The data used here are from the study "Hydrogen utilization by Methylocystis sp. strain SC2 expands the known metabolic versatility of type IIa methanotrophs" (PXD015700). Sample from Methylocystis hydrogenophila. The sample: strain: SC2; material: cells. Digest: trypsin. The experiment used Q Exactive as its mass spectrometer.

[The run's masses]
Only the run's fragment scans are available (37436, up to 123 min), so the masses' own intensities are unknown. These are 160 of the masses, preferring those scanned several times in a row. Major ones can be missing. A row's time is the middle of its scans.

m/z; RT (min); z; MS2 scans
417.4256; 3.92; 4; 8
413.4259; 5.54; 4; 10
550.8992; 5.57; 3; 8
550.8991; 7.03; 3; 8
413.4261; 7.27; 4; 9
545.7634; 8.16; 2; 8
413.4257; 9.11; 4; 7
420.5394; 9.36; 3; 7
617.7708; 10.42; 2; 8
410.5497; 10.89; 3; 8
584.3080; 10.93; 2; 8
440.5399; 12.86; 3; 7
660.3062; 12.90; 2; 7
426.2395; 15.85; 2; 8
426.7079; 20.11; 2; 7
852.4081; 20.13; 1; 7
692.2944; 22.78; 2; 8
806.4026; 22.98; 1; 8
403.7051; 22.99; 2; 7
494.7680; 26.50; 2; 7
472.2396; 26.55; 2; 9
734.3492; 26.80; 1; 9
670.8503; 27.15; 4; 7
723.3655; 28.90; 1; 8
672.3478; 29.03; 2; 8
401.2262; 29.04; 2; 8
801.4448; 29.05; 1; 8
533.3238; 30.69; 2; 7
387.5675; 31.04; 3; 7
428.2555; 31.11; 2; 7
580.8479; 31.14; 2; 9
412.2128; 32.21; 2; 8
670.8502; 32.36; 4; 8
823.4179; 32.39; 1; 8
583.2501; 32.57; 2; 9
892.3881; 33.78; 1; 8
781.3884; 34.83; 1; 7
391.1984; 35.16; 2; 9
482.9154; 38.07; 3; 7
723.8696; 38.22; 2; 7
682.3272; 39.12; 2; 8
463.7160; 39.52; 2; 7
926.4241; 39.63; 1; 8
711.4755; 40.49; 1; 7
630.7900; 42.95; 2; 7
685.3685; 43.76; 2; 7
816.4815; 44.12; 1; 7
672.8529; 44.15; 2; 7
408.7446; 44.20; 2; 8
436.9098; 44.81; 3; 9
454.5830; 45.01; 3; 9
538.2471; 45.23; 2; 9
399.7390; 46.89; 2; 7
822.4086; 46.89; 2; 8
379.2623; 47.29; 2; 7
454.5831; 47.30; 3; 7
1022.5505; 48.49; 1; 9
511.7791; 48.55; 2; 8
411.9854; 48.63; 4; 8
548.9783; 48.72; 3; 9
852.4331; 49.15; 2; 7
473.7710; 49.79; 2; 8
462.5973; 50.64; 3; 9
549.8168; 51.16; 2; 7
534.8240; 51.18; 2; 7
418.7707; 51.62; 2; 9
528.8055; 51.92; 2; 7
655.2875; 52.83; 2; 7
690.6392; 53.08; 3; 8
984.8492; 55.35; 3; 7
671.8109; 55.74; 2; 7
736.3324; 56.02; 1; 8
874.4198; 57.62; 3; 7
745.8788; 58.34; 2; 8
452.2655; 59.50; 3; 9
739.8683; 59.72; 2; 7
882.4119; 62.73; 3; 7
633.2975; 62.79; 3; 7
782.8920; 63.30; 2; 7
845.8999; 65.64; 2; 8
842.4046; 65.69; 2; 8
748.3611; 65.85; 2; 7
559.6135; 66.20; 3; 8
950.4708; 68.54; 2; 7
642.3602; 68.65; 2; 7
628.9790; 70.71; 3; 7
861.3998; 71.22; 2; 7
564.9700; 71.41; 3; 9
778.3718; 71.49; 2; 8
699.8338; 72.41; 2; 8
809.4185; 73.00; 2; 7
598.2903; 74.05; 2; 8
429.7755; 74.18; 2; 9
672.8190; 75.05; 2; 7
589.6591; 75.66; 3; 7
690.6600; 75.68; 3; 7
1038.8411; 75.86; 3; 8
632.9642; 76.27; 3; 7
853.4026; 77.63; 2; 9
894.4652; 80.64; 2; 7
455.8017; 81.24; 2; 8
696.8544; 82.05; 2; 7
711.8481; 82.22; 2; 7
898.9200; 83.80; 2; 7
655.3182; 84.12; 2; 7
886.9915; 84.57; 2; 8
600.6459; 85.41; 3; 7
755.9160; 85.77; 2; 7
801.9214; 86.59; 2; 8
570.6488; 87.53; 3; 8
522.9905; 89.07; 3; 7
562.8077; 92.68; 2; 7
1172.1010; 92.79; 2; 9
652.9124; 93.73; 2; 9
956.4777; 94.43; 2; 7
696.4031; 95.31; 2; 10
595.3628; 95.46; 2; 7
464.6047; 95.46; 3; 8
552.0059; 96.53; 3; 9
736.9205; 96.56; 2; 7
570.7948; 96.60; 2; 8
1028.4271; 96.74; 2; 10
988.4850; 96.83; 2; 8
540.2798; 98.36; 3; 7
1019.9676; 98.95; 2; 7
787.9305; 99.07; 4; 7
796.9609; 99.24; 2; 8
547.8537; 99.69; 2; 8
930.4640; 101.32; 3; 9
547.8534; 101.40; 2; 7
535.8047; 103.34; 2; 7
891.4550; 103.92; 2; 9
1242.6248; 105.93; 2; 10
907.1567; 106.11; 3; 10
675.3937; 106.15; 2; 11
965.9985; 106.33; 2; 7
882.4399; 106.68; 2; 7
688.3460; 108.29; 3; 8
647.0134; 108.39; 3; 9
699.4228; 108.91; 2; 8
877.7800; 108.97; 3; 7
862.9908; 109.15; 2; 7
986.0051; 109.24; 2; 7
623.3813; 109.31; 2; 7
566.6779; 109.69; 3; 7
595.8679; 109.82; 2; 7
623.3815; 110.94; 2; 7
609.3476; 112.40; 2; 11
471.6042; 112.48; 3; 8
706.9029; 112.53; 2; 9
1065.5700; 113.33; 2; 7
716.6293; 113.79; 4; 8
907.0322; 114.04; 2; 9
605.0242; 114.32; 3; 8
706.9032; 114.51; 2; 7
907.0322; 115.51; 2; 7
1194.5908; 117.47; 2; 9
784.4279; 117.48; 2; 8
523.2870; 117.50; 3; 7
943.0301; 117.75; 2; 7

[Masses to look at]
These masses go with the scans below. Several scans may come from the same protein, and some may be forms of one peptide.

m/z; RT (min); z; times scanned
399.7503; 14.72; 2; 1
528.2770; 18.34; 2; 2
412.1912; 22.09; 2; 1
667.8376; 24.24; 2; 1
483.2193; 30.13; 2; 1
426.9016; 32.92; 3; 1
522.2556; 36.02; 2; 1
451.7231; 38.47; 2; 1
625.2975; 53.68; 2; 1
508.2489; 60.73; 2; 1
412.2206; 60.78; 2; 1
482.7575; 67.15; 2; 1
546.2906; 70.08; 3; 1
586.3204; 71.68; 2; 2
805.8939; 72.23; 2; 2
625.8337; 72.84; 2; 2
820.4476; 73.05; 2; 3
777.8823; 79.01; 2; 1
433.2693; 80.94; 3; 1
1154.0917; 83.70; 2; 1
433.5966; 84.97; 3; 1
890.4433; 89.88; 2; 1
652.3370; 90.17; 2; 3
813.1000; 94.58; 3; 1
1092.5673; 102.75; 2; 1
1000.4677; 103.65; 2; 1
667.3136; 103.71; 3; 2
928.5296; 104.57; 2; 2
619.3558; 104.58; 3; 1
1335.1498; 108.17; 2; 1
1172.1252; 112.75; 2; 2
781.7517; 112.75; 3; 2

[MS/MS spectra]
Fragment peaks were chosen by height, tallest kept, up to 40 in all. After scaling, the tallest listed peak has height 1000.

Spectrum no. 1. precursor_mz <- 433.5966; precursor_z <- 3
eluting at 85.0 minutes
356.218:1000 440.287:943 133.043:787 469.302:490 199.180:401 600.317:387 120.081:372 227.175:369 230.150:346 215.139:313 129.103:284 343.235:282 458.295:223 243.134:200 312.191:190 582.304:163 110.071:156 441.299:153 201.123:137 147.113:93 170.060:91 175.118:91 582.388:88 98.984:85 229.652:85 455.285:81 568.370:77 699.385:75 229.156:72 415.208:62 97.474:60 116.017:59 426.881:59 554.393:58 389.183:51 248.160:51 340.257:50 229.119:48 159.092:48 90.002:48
Best hit: LLEILVC(cam)PLTK
Probability: 0.99
Other contenders: none close
From: UPF0434 protein EHO51_04640 (EHO51_04640, A0A3G8M2A4, Methylocystis rosea)
Annotation: 129.103 = y1-H2O; 133.043 = imm(C(cam)); 147.113 = y1; 199.180 = a2; 215.139 = internal LT; 227.175 = b2; 229.652 = y4^2; 230.150 = y2-H2O; 243.134 = internal LE; 248.160 = y2; 312.191 = internal PLT; 343.235 = y3-H2O; 356.218 = b3; 440.287 = y4-H2O; 455.285 = internal EILV; 458.295 = y4; 469.302 = b4; 554.393 = a5; 582.388 = b5; 600.317 = y5-H2O; 699.385 = y6-H2O

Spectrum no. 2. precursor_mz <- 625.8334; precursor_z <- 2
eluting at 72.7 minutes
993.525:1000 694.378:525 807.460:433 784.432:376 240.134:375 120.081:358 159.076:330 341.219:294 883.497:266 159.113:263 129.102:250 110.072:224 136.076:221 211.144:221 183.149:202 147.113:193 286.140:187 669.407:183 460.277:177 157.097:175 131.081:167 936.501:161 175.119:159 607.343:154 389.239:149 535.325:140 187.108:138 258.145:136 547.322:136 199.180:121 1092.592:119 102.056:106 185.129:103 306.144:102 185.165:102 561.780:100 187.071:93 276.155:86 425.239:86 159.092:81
Best hit: ASVGEISFALEK
Probability: 0.99
Other contenders: none close
From: Methylmalonyl-CoA mutase (EHO51_10705, A0A3G8M797, Methylocystis rosea)
Annotation: 102.056 = imm(E); 120.081 = imm(F); 129.102 = y1-H2O; 131.081 = a2; 147.113 = y1; 157.097 = internal VG; 159.076 = b2; 159.113 = internal SV-CO; 185.129 = internal AL; 187.071 = internal GE; 187.108 = internal SV; 240.134 = b3-H2O; 258.145 = b3; 276.155 = y2; 286.140 = internal VGE; 306.144 = internal SFA; 389.239 = y3; 460.277 = y4; 607.343 = y5; 694.378 = y6; 807.460 = y7; 936.501 = y8; 993.525 = y9; 1092.592 = y10

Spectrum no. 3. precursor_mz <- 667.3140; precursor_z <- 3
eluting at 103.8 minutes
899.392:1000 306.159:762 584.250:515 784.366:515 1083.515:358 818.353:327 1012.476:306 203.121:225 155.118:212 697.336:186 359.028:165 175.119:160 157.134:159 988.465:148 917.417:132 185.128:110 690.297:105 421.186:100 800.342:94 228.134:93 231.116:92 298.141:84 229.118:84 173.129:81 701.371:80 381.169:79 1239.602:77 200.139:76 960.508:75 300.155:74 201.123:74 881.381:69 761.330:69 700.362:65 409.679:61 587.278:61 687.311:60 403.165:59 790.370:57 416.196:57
Best hit: VMGDVGMAGVAIDSIYDMR
Probability: 0.99
Other contenders: none close
From: Methylmalonyl-CoA mutase (EHO51_10705, A0A3G8M797, Methylocystis rosea)
Annotation: 157.134 = internal AI-CO; 173.129 = internal SI-CO; 175.119 = y1; 185.128 = internal AI; 201.123 = internal SI; 203.121 = a2; 228.134 = internal AGV; 229.118 = internal ID; 231.116 = b2; 300.155 = internal AID; 306.159 = y2; 403.165 = b4; 421.186 = y3; 584.250 = y4; 690.297 = b7; 697.336 = y5; 761.330 = b8; 784.366 = y6; 800.342 = b9-H2O; 818.353 = b9; 881.381 = y7-H2O; 899.392 = y7; 917.417 = b10; 988.465 = b11; 1012.476 = y8; 1083.515 = y9; 1239.602 = y11

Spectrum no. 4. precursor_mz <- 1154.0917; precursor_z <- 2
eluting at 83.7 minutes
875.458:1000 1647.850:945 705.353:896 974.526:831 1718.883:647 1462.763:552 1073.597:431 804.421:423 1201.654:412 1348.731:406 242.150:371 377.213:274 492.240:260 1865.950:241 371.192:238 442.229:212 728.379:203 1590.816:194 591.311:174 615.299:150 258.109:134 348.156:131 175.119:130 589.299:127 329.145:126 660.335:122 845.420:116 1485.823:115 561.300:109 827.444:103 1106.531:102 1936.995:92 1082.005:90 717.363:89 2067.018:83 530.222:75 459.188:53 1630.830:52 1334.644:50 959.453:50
Best hit: LQEAFAGQNFQVVAVNVDTTR
Probability: 0.99
Other contenders: none close
From: TlpA family protein disulfide reductase (F7D13_09945, A0ABX6EID8, Methylocystis rosea)
Annotation: 175.119 = y1; 242.150 = b2; 258.109 = internal QE; 329.145 = internal QEA; 348.156 = internal EAF; 371.192 = b3; 377.213 = y3; 442.229 = b4; 492.240 = y4; 561.300 = a5; 589.299 = b5; 591.311 = y5; 660.335 = b6; 705.353 = y6; 717.363 = b7; 804.421 = y7; 845.420 = b8; 875.458 = y8; 959.453 = b9; 974.526 = y9; 1073.597 = y10; 1106.531 = b10; 1201.654 = y11; 1348.731 = y12; 1462.763 = y13; 1590.816 = y14; 1630.830 = y15-NH3; 1647.850 = y15; 1718.883 = y16; 1865.950 = y17; 1936.995 = y18

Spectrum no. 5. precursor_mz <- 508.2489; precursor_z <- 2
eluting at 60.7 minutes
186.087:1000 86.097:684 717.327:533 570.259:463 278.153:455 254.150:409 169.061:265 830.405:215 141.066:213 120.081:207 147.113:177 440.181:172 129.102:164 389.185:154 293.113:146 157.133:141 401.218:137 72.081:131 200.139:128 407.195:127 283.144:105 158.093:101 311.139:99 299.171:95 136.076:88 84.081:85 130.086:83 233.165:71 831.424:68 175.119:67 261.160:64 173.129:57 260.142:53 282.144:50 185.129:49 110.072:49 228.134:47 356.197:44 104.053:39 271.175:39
Best hit: ANIFYEMK
Probability: 0.99
Other contenders: none close
From: TlpA family protein disulfide reductase (F7D13_09945, A0ABX6EID8, Methylocystis rosea)
Annotation: 84.081 = imm(K-NH3); 86.097 = imm(L/I); 104.053 = imm(M); 120.081 = imm(F); 129.102 = y1-H2O; 130.086 = y1-NH3; 136.076 = imm(Y); 147.113 = y1; 158.093 = a2; 169.061 = b2-NH3; 186.087 = b2; 200.139 = internal NI-CO; 228.134 = internal NI; 233.165 = internal IF-CO; 260.142 = y2-H2O; 261.160 = internal IF; 271.175 = a3; 278.153 = y2; 282.144 = b3-NH3; 283.144 = internal FY-CO; 293.113 = internal YE; 299.171 = b3; 311.139 = internal FY; 389.185 = y3-H2O; 407.195 = y3; 440.181 = internal FYE; 570.259 = y4; 717.327 = y5; 830.405 = y6

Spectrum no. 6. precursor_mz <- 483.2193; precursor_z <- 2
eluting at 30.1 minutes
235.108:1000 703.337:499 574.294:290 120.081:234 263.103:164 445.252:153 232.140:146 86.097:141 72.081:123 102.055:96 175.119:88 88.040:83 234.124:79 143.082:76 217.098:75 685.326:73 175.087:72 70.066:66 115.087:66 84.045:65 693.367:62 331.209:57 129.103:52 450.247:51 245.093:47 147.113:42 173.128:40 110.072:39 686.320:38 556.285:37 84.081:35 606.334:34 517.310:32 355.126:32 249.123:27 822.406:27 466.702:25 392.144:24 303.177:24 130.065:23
Best hit: DFEENVGR
Probability: 0.99
Other contenders: none close
From: Methylmalonyl-CoA mutase (EHO51_10705, A0A3G8M797, Methylocystis rosea)
Annotation: 72.081 = imm(V); 84.045 = imm(E-H2O); 88.040 = a1; 102.055 = imm(E); 120.081 = imm(F); 175.119 = y1; 232.140 = y2; 235.108 = a2; 245.093 = b2-H2O; 263.103 = b2; 331.209 = y3; 392.144 = b3; 445.252 = y4; 556.285 = y5-H2O; 574.294 = y5; 685.326 = y6-H2O; 703.337 = y6

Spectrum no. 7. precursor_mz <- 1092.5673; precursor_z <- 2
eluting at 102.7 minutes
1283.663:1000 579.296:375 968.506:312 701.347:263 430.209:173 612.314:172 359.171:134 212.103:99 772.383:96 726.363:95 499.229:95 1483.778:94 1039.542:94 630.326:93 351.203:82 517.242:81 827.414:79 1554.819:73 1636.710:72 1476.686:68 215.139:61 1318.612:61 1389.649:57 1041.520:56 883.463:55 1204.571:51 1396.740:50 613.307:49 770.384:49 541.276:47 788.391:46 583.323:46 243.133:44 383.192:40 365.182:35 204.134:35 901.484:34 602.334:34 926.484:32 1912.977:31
Best hit: SAIPNFASIPFAPVAPEQEAK
Probability: 0.90
Other contenders: none close
From: a variant or close relative of Methylmalonyl-CoA mutase (EHO51_10705, A0A3G8M797, Methylocystis rosea)
Annotation: 212.103 = internal PN; 351.203 = b4-H2O; 359.171 = internal PNF; 430.209 = internal PNFA; 517.242 = internal PNFAS; 583.323 = internal PFAPVA; 602.334 = a6; 612.314 = b6-H2O; 630.326 = b6; 701.347 = y6; 770.384 = b8-H2O; 772.383 = y7; 788.391 = b8; 883.463 = b9-H2O; 901.484 = b9; 968.506 = y9; 1039.542 = y10; 1283.663 = y12; 1396.740 = y13; 1554.819 = y15; 1912.977 = y18

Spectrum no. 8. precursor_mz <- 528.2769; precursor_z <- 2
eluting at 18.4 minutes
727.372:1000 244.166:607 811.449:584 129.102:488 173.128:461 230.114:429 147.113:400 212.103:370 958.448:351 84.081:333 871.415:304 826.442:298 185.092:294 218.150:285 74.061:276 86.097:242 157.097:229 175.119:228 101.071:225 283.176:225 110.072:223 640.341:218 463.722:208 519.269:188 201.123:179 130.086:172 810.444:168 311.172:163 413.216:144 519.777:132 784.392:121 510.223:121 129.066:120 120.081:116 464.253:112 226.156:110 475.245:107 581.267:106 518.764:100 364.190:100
Best hit: not identified

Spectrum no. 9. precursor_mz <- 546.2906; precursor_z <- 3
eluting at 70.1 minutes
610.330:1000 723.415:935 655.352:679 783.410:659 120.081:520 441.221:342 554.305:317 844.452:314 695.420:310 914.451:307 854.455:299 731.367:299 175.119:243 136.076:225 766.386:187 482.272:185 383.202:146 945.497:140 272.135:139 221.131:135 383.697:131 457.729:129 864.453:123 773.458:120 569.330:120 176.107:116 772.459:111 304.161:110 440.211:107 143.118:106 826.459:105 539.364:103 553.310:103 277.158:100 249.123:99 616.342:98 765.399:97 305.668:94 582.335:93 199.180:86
Best hit: RDPIAGLMQTIHER
Probability: 0.99
Other contenders: none close
From: NADP-dependent malic enzyme (F7D13_09640, A0ABX6END0, Methylocystis rosea)
Annotation: 175.119 = y1; 272.135 = b2; 277.158 = b5^2; 304.161 = y2; 305.668 = b6^2; 383.202 = y6-H2O^2; 383.697 = y6-NH3^2; 441.221 = y3; 457.729 = y7^2; 482.272 = b4; 553.310 = b5; 554.305 = y4; 582.335 = a6; 610.330 = b6; 655.352 = y5; 695.420 = a7; 723.415 = b7; 765.399 = y6-H2O; 766.386 = y6-NH3; 783.410 = y6; 826.459 = a8; 854.455 = b8; 914.451 = y7

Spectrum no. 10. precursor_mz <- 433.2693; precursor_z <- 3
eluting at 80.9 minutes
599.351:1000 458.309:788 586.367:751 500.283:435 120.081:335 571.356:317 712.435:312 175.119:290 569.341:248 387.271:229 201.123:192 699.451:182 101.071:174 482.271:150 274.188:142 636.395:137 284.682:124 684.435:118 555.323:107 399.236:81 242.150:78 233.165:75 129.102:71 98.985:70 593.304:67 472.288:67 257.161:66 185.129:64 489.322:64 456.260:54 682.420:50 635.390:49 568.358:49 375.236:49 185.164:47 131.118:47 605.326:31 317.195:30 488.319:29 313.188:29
Best hit: RLETVLQALVR
Probability: 0.99
Other contenders: none close
From: Rrf2 family transcriptional regulator (F7D13_01610, A0ABX6ED43, Methylocystis rosea)
Annotation: 101.071 = imm(Q); 175.119 = y1; 185.129 = internal AL; 201.123 = internal TV; 242.150 = internal LQ; 257.161 = y2-NH3; 274.188 = y2; 313.188 = internal LQA; 387.271 = y3; 399.236 = b3; 458.309 = y4; 472.288 = a4; 482.271 = b4-H2O; 500.283 = b4; 569.341 = y5-NH3; 571.356 = y10^2; 586.367 = y5; 599.351 = b5; 682.420 = y6-NH3; 699.451 = y6; 712.435 = b6

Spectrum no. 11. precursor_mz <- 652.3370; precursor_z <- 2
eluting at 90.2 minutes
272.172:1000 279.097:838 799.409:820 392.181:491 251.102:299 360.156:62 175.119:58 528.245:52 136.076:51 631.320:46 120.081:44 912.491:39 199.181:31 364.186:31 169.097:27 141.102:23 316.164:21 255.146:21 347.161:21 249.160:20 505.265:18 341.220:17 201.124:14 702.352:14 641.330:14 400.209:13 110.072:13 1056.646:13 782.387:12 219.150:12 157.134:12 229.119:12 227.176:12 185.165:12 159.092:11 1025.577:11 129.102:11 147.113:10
Best hit: DYIIPAPFDPR
Probability: 0.60
Other contenders: DYLIPAPFDPR, probability 0.35
Mass alone cannot separate the I and L versions.
From: NADP-dependent malic enzyme (F7D13_09640, A0ABX6END0, Methylocystis rosea)
Annotation (first sequence): 120.081 = imm(F); 136.076 = imm(Y); 141.102 = internal PA-CO; 169.097 = internal PA; 175.119 = y1; 199.181 = internal II-CO; 227.176 = internal II; 251.102 = a2; 255.146 = y2-NH3; 272.172 = y2; 279.097 = b2; 316.164 = y5^2; 360.156 = internal PFD; 364.186 = a3; 392.181 = b3; 400.209 = y7^2; 505.265 = b4; 528.245 = internal PAPFD; 631.320 = y5; 702.352 = y6; 782.387 = y7-NH3; 799.409 = y7; 912.491 = y8; 1025.577 = y9

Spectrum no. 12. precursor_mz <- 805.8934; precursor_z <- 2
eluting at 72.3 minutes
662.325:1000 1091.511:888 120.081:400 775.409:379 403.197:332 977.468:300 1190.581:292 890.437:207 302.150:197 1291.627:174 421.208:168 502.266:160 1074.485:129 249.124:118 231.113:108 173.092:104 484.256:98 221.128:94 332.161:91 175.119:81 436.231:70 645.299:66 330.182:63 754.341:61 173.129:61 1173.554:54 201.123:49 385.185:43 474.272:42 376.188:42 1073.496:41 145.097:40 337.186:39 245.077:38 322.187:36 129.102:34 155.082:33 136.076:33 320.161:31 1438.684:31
Best hit: ATFTVNSDIP(ox)PNYR
Probability: 0.35
Other contenders: ATFTVNSDIPP(ox)NYR, probability 0.35
Too few site-determining ions to place the modification firmly.
From: Catalase (EHO51_12480, A0A3G8M6V1, Methylocystis rosea), if the peptide is right
Annotation (first sequence): 120.081 = imm(F); 136.076 = imm(Y); 145.097 = a2; 155.082 = b2-H2O; 173.092 = b2; 173.129 = internal TV-CO; 175.119 = y1; 201.123 = internal TV; 221.128 = internal TF-CO; 231.113 = internal TF-H2O; 249.124 = internal TF; 302.150 = b3-H2O; 320.161 = b3; 403.197 = b4-H2O; 421.208 = b4; 502.266 = b5-H2O; 645.299 = y5-NH3; 662.325 = y5; 775.409 = y6; 890.437 = y7; 977.468 = y8; 1073.496 = y9-H2O; 1074.485 = y9-NH3; 1091.511 = y9; 1173.554 = y10-NH3; 1190.581 = y10; 1291.627 = y11; 1438.684 = y12

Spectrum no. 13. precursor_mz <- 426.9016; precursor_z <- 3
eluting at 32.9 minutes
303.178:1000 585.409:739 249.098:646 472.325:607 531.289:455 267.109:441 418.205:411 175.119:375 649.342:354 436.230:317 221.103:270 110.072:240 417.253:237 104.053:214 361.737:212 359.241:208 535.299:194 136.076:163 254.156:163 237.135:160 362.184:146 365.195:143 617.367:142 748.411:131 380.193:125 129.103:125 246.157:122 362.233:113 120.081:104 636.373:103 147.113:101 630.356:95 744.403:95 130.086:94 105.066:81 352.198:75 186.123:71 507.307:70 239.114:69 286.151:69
Best hit: VHQAVNVLDQR
Probability: 0.99
Other contenders: none close
From: NADP-dependent malic enzyme (F7D13_09640, A0ABX6END0, Methylocystis rosea)
Annotation: 110.072 = imm(H); 175.119 = y1; 237.135 = b2; 286.151 = y2-NH3; 303.178 = y2; 365.195 = b3; 418.205 = y3; 436.230 = b4; 507.307 = a5; 531.289 = y4; 535.299 = b5; 630.356 = y5; 649.342 = b6; 744.403 = y6; 748.411 = b7
Looks chimeric with: EHILLAR (2+, m/z 426.26): 246.157 = y2; 267.109 = b2; 359.241 = y3; 380.193 = b3; 472.325 = y4; 585.409 = y5

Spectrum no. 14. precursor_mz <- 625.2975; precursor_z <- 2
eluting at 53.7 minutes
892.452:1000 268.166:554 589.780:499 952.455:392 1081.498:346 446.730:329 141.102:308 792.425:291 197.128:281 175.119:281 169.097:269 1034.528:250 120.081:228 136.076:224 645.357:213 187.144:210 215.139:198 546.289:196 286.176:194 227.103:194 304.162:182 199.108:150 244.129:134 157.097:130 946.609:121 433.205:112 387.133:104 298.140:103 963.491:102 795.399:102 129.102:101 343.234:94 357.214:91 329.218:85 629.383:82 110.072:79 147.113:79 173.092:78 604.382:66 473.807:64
Best hit: APEC(cam)FVIEER
Probability: 0.99
Other contenders: none close
From: NADP-dependent malic enzyme (F7D13_09640, A0ABX6END0, Methylocystis rosea)
Annotation: 120.081 = imm(F); 141.102 = a2; 169.097 = b2; 175.119 = y1; 199.108 = internal PE-CO; 227.103 = internal PE; 298.140 = b3; 304.162 = y2; 387.133 = internal PEC(cam); 433.205 = y3; 546.289 = y4; 589.780 = y9^2; 645.357 = y5; 792.425 = y6; 952.455 = y7; 1081.498 = y8
Looks chimeric with: ITAAPGSTFIDR (2+, m/z 624.83): 215.139 = b2; 286.176 = b3; 357.214 = b4; 795.399 = y7; 892.452 = y8; 963.491 = y9; 1034.528 = y10

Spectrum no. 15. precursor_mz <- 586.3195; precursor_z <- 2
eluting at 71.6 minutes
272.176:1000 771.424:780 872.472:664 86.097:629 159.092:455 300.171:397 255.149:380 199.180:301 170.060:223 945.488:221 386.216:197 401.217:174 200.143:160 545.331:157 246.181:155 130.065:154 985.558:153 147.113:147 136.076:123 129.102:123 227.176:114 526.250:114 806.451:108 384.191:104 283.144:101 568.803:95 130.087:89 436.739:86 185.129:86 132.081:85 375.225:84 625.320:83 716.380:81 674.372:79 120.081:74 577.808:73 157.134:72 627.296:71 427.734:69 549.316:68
Best hit: WLTPEGIEVK
Probability: 0.99
Other contenders: none close
From: Methylmalonyl-CoA mutase (EHO51_10705, A0A3G8M797, Methylocystis rosea)
Annotation: 86.097 = imm(L/I); 129.102 = y1-H2O; 130.087 = y1-NH3; 147.113 = y1; 159.092 = imm(W); 246.181 = y2; 272.176 = a2; 300.171 = b2; 375.225 = y3; 386.216 = y7^2; 401.217 = b3; 427.734 = y8-H2O^2; 436.739 = y8^2; 526.250 = internal PEGIE; 545.331 = y5; 577.808 = prec-NH3^2; 625.320 = internal PEGIEV; 674.372 = y6; 771.424 = y7; 872.472 = y8; 985.558 = y9

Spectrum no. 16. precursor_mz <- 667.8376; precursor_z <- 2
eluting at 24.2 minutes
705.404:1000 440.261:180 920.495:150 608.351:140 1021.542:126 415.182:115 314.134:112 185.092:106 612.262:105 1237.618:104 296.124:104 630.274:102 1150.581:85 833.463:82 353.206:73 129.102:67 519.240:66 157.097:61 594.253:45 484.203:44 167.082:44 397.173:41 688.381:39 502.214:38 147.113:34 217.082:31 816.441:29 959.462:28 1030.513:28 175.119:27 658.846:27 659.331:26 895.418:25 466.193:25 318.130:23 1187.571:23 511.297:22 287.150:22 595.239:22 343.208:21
Best hit: not identified

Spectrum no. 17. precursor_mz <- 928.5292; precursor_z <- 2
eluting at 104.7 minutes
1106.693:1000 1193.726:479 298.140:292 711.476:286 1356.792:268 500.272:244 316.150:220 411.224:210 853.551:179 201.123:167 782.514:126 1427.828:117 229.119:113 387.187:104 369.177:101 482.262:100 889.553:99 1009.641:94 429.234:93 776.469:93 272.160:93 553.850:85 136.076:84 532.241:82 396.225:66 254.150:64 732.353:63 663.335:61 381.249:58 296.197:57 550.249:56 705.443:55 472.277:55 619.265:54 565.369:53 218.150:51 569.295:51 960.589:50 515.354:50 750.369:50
Best hit: DLSLAYSPGVAAPVLAIAK
Probability: 0.99
Other contenders: none close
From: NADP-dependent malic enzyme (F7D13_09640, A0ABX6END0, Methylocystis rosea)
Annotation: 136.076 = imm(Y); 201.123 = a2; 218.150 = y2; 229.119 = b2; 254.150 = internal PGV; 272.160 = internal SLA; 298.140 = b3-H2O; 316.150 = b3; 381.249 = internal APVL; 396.225 = internal PGVAA; 411.224 = b4-H2O; 429.234 = b4; 472.277 = a5; 482.262 = b5-H2O; 500.272 = b5; 515.354 = y5; 553.850 = y12^2; 565.369 = internal PVLAIA; 663.335 = b6; 711.476 = y7; 732.353 = b7-H2O; 750.369 = b7; 782.514 = y8; 853.551 = y9; 1009.641 = y11; 1106.693 = y12; 1193.726 = y13; 1356.792 = y14; 1427.828 = y15

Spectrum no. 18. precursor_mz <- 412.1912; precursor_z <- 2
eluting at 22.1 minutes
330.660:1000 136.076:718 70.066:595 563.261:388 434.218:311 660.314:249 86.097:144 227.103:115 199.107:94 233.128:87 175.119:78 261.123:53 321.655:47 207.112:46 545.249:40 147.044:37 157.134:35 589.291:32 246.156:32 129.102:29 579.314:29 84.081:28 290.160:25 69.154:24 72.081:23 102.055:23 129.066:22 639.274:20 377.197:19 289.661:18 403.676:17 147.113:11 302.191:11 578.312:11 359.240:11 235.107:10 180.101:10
Best hit: YPEGMAR
Probability: 0.99
Other contenders: none close
From: Catalase (EHO51_12480, A0A3G8M6V1, Methylocystis rosea)
Annotation: 70.066 = imm(P); 102.055 = imm(E); 136.076 = imm(Y); 175.119 = y1; 199.107 = internal PE-CO; 227.103 = internal PE; 233.128 = a2; 246.156 = y2; 261.123 = b2; 321.655 = y6-H2O^2; 330.660 = y6^2; 377.197 = y3; 403.676 = prec-NH3^2; 434.218 = y4; 545.249 = y5-H2O; 563.261 = y5; 660.314 = y6

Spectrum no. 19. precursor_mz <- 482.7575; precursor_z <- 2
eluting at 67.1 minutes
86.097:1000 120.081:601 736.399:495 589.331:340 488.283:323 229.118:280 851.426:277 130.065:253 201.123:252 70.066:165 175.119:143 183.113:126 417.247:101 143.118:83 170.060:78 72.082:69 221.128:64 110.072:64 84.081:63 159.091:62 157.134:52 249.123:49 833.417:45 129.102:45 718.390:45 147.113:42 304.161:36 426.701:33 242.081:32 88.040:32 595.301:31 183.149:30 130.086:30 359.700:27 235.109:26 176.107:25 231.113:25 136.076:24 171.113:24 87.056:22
Best hit: LDFTALER
Probability: 0.99
Other contenders: none close
From: Thiol:disulfide oxidoreductase (EHO51_08245, A0A3G8M432, Methylocystis rosea)
Annotation: 86.097 = imm(L/I); 88.040 = imm(D); 120.081 = imm(F); 175.119 = y1; 201.123 = a2; 221.128 = internal FT-CO; 229.118 = b2; 231.113 = internal FT-H2O; 249.123 = internal FT; 304.161 = y2; 359.700 = y6-H2O^2; 417.247 = y3; 488.283 = y4; 589.331 = y5; 718.390 = y6-H2O; 736.399 = y6; 833.417 = y7-H2O; 851.426 = y7

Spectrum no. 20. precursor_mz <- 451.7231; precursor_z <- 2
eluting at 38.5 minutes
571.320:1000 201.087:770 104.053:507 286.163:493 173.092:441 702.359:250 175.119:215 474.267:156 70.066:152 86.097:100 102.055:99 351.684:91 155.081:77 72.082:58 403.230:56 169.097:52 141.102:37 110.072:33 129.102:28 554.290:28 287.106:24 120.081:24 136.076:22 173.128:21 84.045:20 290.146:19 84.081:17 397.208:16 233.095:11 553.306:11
Best hit: AEMPALDR
Probability: 0.99
Other contenders: none close
From: TlpA family protein disulfide reductase (F7D13_09945, A0ABX6EID8, Methylocystis rosea)
Annotation: 70.066 = imm(P); 84.045 = imm(E-H2O); 86.097 = imm(L/I); 102.055 = imm(E); 104.053 = imm(M); 141.102 = internal PA-CO; 169.097 = internal PA; 173.092 = a2; 175.119 = y1; 201.087 = b2; 286.163 = y5^2; 290.146 = y2; 351.684 = y6^2; 397.208 = internal PALD; 403.230 = y3; 474.267 = y4; 553.306 = y5-H2O; 554.290 = y5-NH3; 571.320 = y5; 702.359 = y6

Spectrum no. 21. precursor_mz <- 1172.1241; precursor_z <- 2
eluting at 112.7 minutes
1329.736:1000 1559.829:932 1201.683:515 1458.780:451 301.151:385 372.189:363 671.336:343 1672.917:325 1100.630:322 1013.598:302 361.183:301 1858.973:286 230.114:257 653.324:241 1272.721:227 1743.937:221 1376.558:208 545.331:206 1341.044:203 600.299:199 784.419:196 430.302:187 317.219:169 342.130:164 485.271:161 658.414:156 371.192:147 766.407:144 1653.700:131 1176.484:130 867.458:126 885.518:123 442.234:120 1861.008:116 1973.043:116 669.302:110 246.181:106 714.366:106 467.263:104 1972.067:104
Best hit: unassigned

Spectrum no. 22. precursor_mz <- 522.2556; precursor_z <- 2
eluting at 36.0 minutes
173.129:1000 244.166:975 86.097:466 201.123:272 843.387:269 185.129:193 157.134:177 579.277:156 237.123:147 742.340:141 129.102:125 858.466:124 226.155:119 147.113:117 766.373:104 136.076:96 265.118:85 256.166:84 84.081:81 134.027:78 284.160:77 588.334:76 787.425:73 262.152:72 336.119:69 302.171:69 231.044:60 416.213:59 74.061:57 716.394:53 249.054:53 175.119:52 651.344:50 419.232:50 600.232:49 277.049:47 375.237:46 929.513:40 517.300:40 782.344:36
Best hit: SLTYYGDPK
Probability: 0.99
Other contenders: none close
From: TlpA family protein disulfide reductase (F7D13_09945, A0ABX6EID8, Methylocystis rosea)
Annotation: 74.061 = imm(T); 84.081 = imm(K-NH3); 86.097 = imm(L/I); 129.102 = y1-H2O; 136.076 = imm(Y); 147.113 = y1; 173.129 = a2; 201.123 = b2; 226.155 = y2-H2O; 237.123 = internal TY-CO; 244.166 = y2; 265.118 = internal TY; 284.160 = b3-H2O; 302.171 = b3; 336.119 = internal YGD; 416.213 = y4; 579.277 = y5; 742.340 = y6; 843.387 = y7
Looks chimeric with: LAAAQAALGEK (2+, m/z 521.80): 185.129 = b2; 256.166 = b3; 517.300 = y5; 588.334 = y6; 716.394 = y7; 787.425 = y8; 858.466 = y9

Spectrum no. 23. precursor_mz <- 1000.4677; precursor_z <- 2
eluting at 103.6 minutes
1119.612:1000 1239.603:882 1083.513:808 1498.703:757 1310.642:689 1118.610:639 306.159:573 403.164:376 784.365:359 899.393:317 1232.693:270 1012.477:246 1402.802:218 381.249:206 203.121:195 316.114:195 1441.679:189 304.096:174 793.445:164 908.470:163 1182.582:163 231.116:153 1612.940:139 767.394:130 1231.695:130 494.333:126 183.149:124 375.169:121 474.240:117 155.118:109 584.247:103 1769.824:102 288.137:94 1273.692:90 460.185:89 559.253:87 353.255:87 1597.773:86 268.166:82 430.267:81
The same neutral mass as scan 3, in a different charge state and at about the same time. Shared peaks include that scan's b4, y2, y4, y6, y7, y8, y9 and y11.
Best hit: VMGDVGMAGVAIDSIYDMR
Probability: 0.99
Other contenders: none close
From: Methylmalonyl-CoA mutase (EHO51_10705, A0A3G8M797, Methylocystis rosea)
Annotation: 203.121 = a2; 231.116 = b2; 288.137 = b3; 304.096 = internal MGD; 306.159 = y2; 375.169 = a4; 403.164 = b4; 559.253 = b6; 584.247 = y4; 784.365 = y6; 899.393 = y7; 1012.477 = y8; 1083.513 = y9; 1182.582 = y10; 1239.603 = y11; 1310.642 = y12; 1441.679 = y13; 1498.703 = y14; 1597.773 = y15; 1769.824 = y17

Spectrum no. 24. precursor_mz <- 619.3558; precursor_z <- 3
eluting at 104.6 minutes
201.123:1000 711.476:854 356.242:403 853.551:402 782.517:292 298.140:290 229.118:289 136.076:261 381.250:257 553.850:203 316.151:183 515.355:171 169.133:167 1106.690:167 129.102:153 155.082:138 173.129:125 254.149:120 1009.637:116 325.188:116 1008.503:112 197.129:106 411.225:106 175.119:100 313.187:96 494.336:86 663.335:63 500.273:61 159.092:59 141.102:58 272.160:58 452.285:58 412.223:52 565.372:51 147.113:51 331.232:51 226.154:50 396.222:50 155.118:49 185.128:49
The same neutral mass as scan 17, in a different charge state and at about the same time. The peaks in common include that scan's b6, y5, y7, y8, y9, y11, y12 and y12^2.
Best hit: DLSLAYSPGVAAPVLAIAK
Probability: 0.99
Other contenders: none close
From: NADP-dependent malic enzyme (F7D13_09640, A0ABX6END0, Methylocystis rosea)
Annotation: 129.102 = y1-H2O; 136.076 = imm(Y); 147.113 = y1; 155.082 = internal PG; 169.133 = internal PV-CO; 185.128 = internal LA; 197.129 = internal PV; 201.123 = a2; 229.118 = b2; 254.149 = internal PGV; 272.160 = internal SLA; 298.140 = b3-H2O; 316.151 = b3; 325.188 = internal PGVA; 331.232 = y3; 356.242 = y7^2; 381.250 = internal APVL; 396.222 = internal PGVAA; 411.225 = b4-H2O; 494.336 = internal PVLAI; 500.273 = b5; 515.355 = y5; 553.850 = y12^2; 565.372 = internal PVLAIA; 663.335 = b6; 711.476 = y7; 782.517 = y8; 853.551 = y9; 1009.637 = y11; 1106.690 = y12

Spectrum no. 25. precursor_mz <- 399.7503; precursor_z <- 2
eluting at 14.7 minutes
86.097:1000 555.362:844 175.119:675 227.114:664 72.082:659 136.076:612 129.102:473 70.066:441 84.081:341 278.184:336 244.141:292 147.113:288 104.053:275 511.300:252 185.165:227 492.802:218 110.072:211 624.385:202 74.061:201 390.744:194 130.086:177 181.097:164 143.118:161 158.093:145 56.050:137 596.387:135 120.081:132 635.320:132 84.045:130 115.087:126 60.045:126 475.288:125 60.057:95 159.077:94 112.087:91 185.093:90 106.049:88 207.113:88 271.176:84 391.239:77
Best hit: SRPAVIR
Probability: 0.60
Other contenders: none close
From: Thiol:disulfide oxidoreductase (EHO51_08245, A0A3G8M432, Methylocystis rosea), if the peptide is right
Annotation: 60.045 = a1; 70.066 = imm(P); 72.082 = imm(V); 86.097 = imm(L/I); 112.087 = imm(R-NH3); 158.093 = y1-NH3; 175.119 = y1; 227.114 = b2-NH3; 244.141 = b2; 271.176 = y2-NH3; 278.184 = y5^2; 390.744 = prec-H2O^2; 391.239 = prec-NH3^2; 511.300 = b5; 555.362 = y5; 596.387 = a6; 624.385 = b6

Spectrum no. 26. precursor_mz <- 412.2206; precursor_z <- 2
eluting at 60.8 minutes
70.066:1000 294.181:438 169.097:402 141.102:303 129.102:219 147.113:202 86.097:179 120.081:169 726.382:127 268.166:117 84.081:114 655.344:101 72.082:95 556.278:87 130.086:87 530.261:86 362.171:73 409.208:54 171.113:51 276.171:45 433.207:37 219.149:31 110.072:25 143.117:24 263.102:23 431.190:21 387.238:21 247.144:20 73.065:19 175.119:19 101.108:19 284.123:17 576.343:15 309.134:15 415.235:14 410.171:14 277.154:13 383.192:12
Best hit: PAVFDFK
Probability: 0.99
Other contenders: none close
From: Catalase (EHO51_12480, A0A3G8M6V1, Methylocystis rosea)
Annotation: 70.066 = imm(P); 72.082 = imm(V); 84.081 = imm(K-NH3); 101.108 = imm(K); 120.081 = imm(F); 129.102 = y1-H2O; 130.086 = y1-NH3; 141.102 = a2; 143.117 = internal AV-CO; 147.113 = y1; 169.097 = b2; 171.113 = internal AV; 219.149 = internal VF-CO; 247.144 = internal VF; 263.102 = internal FD; 268.166 = b3; 276.171 = y2-H2O; 277.154 = y2-NH3; 294.181 = y2; 362.171 = internal VFD; 387.238 = a4; 409.208 = y3; 410.171 = internal FDF; 415.235 = b4; 433.207 = internal AVFD; 530.261 = b5; 556.278 = y4; 655.344 = y5; 726.382 = y6

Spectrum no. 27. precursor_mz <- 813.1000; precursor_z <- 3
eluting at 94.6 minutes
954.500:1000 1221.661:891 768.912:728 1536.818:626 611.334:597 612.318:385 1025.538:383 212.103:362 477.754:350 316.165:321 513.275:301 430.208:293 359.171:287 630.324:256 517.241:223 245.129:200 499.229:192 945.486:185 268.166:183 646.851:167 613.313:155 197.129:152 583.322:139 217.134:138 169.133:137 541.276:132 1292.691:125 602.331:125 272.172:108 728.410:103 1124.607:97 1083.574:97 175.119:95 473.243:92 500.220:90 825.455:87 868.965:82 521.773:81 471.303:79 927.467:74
Against scan 7, the neutral mass is about 253.16 Da heavier. Shared peaks include scan 7's b6. Shifted by that mass: that scan's y6 to 954.500 (y8 here), y7 to 1025.538 (y9 here), y9 to 1221.661 (y11 here), y10 to 1292.691 (y12 here), y12 to 1536.818 (y14 here).
Best hit: SAIPNFASIPFAPVAPEQEAKPR
Probability: 0.99
Other contenders: none close
From: a variant or close relative of Methylmalonyl-CoA mutase (EHO51_10705, A0A3G8M797, Methylocystis rosea)
Annotation: 169.133 = internal PV-CO; 175.119 = y1; 197.129 = internal PV; 212.103 = internal PN; 217.134 = internal PF-CO; 245.129 = internal PF; 268.166 = internal APV; 272.172 = y2; 316.165 = internal PFA; 359.171 = internal PNF; 430.208 = internal PNFA; 471.303 = y4; 477.754 = y8^2; 513.275 = y9^2; 517.241 = internal PNFAS; 583.322 = y5-NH3; 602.331 = y11-H2O^2; 611.334 = y11^2; 612.318 = b6-H2O; 630.324 = b6; 646.851 = y12^2; 728.410 = y6; 768.912 = y14^2; 825.455 = y15^2; 868.965 = y16^2; 954.500 = y8; 1025.538 = y9; 1083.574 = b21^2; 1124.607 = y10; 1221.661 = y11; 1292.691 = y12; 1536.818 = y14

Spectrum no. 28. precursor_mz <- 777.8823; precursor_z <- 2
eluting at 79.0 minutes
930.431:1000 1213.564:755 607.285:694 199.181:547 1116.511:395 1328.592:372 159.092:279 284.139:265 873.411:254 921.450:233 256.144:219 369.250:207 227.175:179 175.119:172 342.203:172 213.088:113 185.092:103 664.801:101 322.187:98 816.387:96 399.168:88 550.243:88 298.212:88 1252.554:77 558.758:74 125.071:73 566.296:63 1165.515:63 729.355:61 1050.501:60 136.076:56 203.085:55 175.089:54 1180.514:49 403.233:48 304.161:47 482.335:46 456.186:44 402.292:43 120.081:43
Best hit: IIDPWGGSYYVER
Probability: 0.99
Other contenders: none close
From: Methylmalonyl-CoA mutase (EHO51_10705, A0A3G8M797, Methylocystis rosea)
Annotation: 136.076 = imm(Y); 159.092 = imm(W); 175.119 = y1; 185.092 = internal DP-CO; 199.181 = a2; 213.088 = internal DP; 227.175 = b2; 256.144 = internal PW-CO; 284.139 = internal PW; 304.161 = y2; 342.203 = b3; 399.168 = internal DPW; 403.233 = y3; 456.186 = internal DPWG; 550.243 = y9-NH3^2; 558.758 = y9^2; 566.296 = y4; 607.285 = y10^2; 664.801 = y11^2; 729.355 = y5; 816.387 = y6; 873.411 = y7; 930.431 = y8; 1116.511 = y9; 1213.564 = y10; 1328.592 = y11

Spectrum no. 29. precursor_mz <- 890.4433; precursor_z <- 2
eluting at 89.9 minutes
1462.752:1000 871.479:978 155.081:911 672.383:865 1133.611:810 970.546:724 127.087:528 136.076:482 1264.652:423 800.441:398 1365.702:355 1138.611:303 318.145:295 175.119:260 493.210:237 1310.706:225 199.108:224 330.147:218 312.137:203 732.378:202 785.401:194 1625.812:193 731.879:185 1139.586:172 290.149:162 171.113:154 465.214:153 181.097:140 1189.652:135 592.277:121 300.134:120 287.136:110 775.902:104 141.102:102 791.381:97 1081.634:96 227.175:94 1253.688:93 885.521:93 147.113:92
Best hit: GPYPTMYVAQPWTIR
Probability: 0.99
Other contenders: none close
From: Methylmalonyl-CoA mutase (EHO51_10705, A0A3G8M797, Methylocystis rosea)
Annotation: 127.087 = a2; 136.076 = imm(Y); 155.081 = b2; 171.113 = internal VA; 175.119 = y1; 181.097 = internal PT-H2O; 199.108 = internal PT; 290.149 = a3; 300.134 = b3-H2O; 312.137 = internal PTM-H2O; 318.145 = b3; 330.147 = internal PTM; 465.214 = internal MYVA; 493.210 = internal YPTM; 592.277 = internal PTMYV; 672.383 = y5; 731.879 = y12^2; 732.378 = y12^2+i; 800.441 = y6; 871.479 = y7; 970.546 = y8; 1133.611 = y9; 1264.652 = y10; 1365.702 = y11; 1462.752 = y12; 1625.812 = y13

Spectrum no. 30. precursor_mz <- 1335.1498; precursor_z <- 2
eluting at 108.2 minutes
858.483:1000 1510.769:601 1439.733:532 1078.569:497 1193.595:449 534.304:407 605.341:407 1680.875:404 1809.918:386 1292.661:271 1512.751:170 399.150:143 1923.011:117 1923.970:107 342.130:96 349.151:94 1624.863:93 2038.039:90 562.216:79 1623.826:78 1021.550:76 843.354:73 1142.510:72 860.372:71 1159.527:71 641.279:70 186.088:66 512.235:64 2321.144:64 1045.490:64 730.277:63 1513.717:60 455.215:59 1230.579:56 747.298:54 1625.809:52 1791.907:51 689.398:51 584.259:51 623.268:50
Best hit: NAYGPEDIEGLAFVDGYPGVAPYVR
Probability: 0.99
Other contenders: none close
From: Methylmalonyl-CoA mutase (EHO51_10705, A0A3G8M797, Methylocystis rosea)
Annotation: 186.088 = b2; 342.130 = internal PED; 349.151 = b3; 399.150 = internal GPED; 455.215 = internal PEDI; 534.304 = y4; 584.259 = internal PEDIE; 605.341 = y5; 641.279 = internal PEDIEG; 747.298 = b7; 843.354 = b8-NH3; 858.483 = y8; 860.372 = b8; 1021.550 = y9; 1078.569 = y10; 1142.510 = b11-NH3; 1159.527 = b11; 1193.595 = y11; 1292.661 = y12; 1439.733 = y13; 1510.769 = y14; 1680.875 = y16; 1791.907 = y17-H2O; 1809.918 = y17; 1923.011 = y18; 2038.039 = y19; 2321.144 = y22

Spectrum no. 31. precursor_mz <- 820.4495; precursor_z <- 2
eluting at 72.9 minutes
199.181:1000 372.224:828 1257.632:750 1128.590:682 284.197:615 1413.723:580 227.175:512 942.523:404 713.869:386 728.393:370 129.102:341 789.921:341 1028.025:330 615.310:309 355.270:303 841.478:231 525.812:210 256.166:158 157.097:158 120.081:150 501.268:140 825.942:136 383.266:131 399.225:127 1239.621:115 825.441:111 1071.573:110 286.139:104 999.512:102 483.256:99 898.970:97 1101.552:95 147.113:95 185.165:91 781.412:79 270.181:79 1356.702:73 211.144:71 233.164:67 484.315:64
Best hit: LIGVEGETLLNEPGAK
Probability: 0.99
Other contenders: none close
From: Catalase (EHO51_12480, A0A3G8M6V1, Methylocystis rosea)
Annotation: 129.102 = y1-H2O; 147.113 = y1; 157.097 = internal GV; 199.181 = a2; 227.175 = b2; 270.181 = internal IGV; 284.197 = b3; 286.139 = internal GVE; 355.270 = a4; 372.224 = y4; 383.266 = b4; 399.225 = internal IGVE; 483.256 = y5-H2O; 501.268 = y5; 615.310 = y6; 728.393 = y7; 781.412 = b8-H2O; 841.478 = y8; 942.523 = y9; 1071.573 = y10; 1128.590 = y11; 1239.621 = y12-H2O; 1257.632 = y12; 1356.702 = y13; 1413.723 = y14

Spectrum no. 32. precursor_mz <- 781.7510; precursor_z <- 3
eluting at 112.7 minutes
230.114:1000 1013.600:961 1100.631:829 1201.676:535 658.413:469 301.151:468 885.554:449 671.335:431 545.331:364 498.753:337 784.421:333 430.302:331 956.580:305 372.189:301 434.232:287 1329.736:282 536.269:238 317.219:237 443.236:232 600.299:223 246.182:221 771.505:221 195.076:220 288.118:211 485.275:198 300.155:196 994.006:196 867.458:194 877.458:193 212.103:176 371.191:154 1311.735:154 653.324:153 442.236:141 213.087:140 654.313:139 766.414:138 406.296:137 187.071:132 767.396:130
Best hit: unassigned

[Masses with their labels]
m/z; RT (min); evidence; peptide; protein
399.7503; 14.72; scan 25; SRPAVIR (uncertain); Thiol:disulfide oxidoreductase (A0A3G8M432), if the peptide is right
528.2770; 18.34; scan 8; unassigned; -
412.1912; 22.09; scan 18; YPEGMAR; Catalase (A0A3G8M6V1)
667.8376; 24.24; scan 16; unassigned; -
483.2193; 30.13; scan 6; DFEENVGR; Methylmalonyl-CoA mutase (A0A3G8M797)
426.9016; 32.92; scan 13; VHQAVNVLDQR; NADP-dependent malic enzyme (A0ABX6END0)
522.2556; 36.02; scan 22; SLTYYGDPK; TlpA family protein disulfide reductase (A0ABX6EID8)
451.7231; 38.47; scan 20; AEMPALDR; TlpA family protein disulfide reductase (A0ABX6EID8)
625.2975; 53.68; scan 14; APEC(cam)FVIEER; NADP-dependent malic enzyme (A0ABX6END0)
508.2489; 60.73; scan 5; ANIFYEMK; TlpA family protein disulfide reductase (A0ABX6EID8)
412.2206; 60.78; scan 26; PAVFDFK; Catalase (A0A3G8M6V1)
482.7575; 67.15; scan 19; LDFTALER; Thiol:disulfide oxidoreductase (A0A3G8M432)
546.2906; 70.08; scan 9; RDPIAGLMQTIHER; NADP-dependent malic enzyme (A0ABX6END0)
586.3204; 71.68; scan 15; WLTPEGIEVK; Methylmalonyl-CoA mutase (A0A3G8M797)
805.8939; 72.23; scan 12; ATFTVNSDIP(ox)PNYR (only a guess); Catalase (A0A3G8M6V1), if the peptide is right
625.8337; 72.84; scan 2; ASVGEISFALEK; Methylmalonyl-CoA mutase (A0A3G8M797)
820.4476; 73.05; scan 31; LIGVEGETLLNEPGAK; Catalase (A0A3G8M6V1)
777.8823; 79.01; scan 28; IIDPWGGSYYVER; Methylmalonyl-CoA mutase (A0A3G8M797)
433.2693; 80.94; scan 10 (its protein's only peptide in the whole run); RLETVLQALVR; Rrf2 family transcriptional regulator (A0ABX6ED43) (rests on one peptide)
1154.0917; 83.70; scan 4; LQEAFAGQNFQVVAVNVDTTR; TlpA family protein disulfide reductase (A0ABX6EID8)
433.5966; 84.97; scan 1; LLEILVC(cam)PLTK; UPF0434 protein EHO51_04640 (A0A3G8M2A4)
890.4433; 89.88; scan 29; GPYPTMYVAQPWTIR; Methylmalonyl-CoA mutase (A0A3G8M797)
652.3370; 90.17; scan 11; DYIIPAPFDPR (I or L uncertain); NADP-dependent malic enzyme (A0ABX6END0)
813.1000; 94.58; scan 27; SAIPNFASIPFAPVAPEQEAKPR; a variant or close relative of Methylmalonyl-CoA mutase (A0A3G8M797)
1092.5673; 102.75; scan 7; SAIPNFASIPFAPVAPEQEAK; a variant or close relative of Methylmalonyl-CoA mutase (A0A3G8M797)
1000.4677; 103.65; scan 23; VMGDVGMAGVAIDSIYDMR; Methylmalonyl-CoA mutase (A0A3G8M797)
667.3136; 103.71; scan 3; VMGDVGMAGVAIDSIYDMR; Methylmalonyl-CoA mutase (A0A3G8M797)
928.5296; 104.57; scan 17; DLSLAYSPGVAAPVLAIAK; NADP-dependent malic enzyme (A0ABX6END0)
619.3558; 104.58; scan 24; DLSLAYSPGVAAPVLAIAK; NADP-dependent malic enzyme (A0ABX6END0)
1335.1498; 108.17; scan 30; NAYGPEDIEGLAFVDGYPGVAPYVR; Methylmalonyl-CoA mutase (A0A3G8M797)
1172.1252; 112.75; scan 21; unassigned; -
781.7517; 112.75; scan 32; unassigned; -

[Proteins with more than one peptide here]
- Scans 2, 3, 6, 7, 15, 23, 27, 28, 29 and 30: 9 peptides of Methylmalonyl-CoA mutase (EHO51_10705, A0A3G8M797, Methylocystis rosea) or of its close relatives.
- Scans 4, 5, 20 and 22: 4 peptides of TlpA family protein disulfide reductase (F7D13_09945, A0ABX6EID8, Methylocystis rosea). These scans cover residues 135-163 and 178-194 of its 242 residues.
- Scans 9, 11, 13, 14, 17 and 24: 5 peptides of NADP-dependent malic enzyme (F7D13_09640, A0ABX6END0, Methylocystis rosea). These scans cover residues 44-62, 150-159, 386-396, 433-446 and 654-664 of its 760 residues.
- Scans 18, 26 and 31: 3 peptides of Catalase (EHO51_12480, A0A3G8M6V1, Methylocystis rosea). These scans cover residues 135-141, 209-224 and 345-351 of its 447 residues. Scan 12 may belong here too.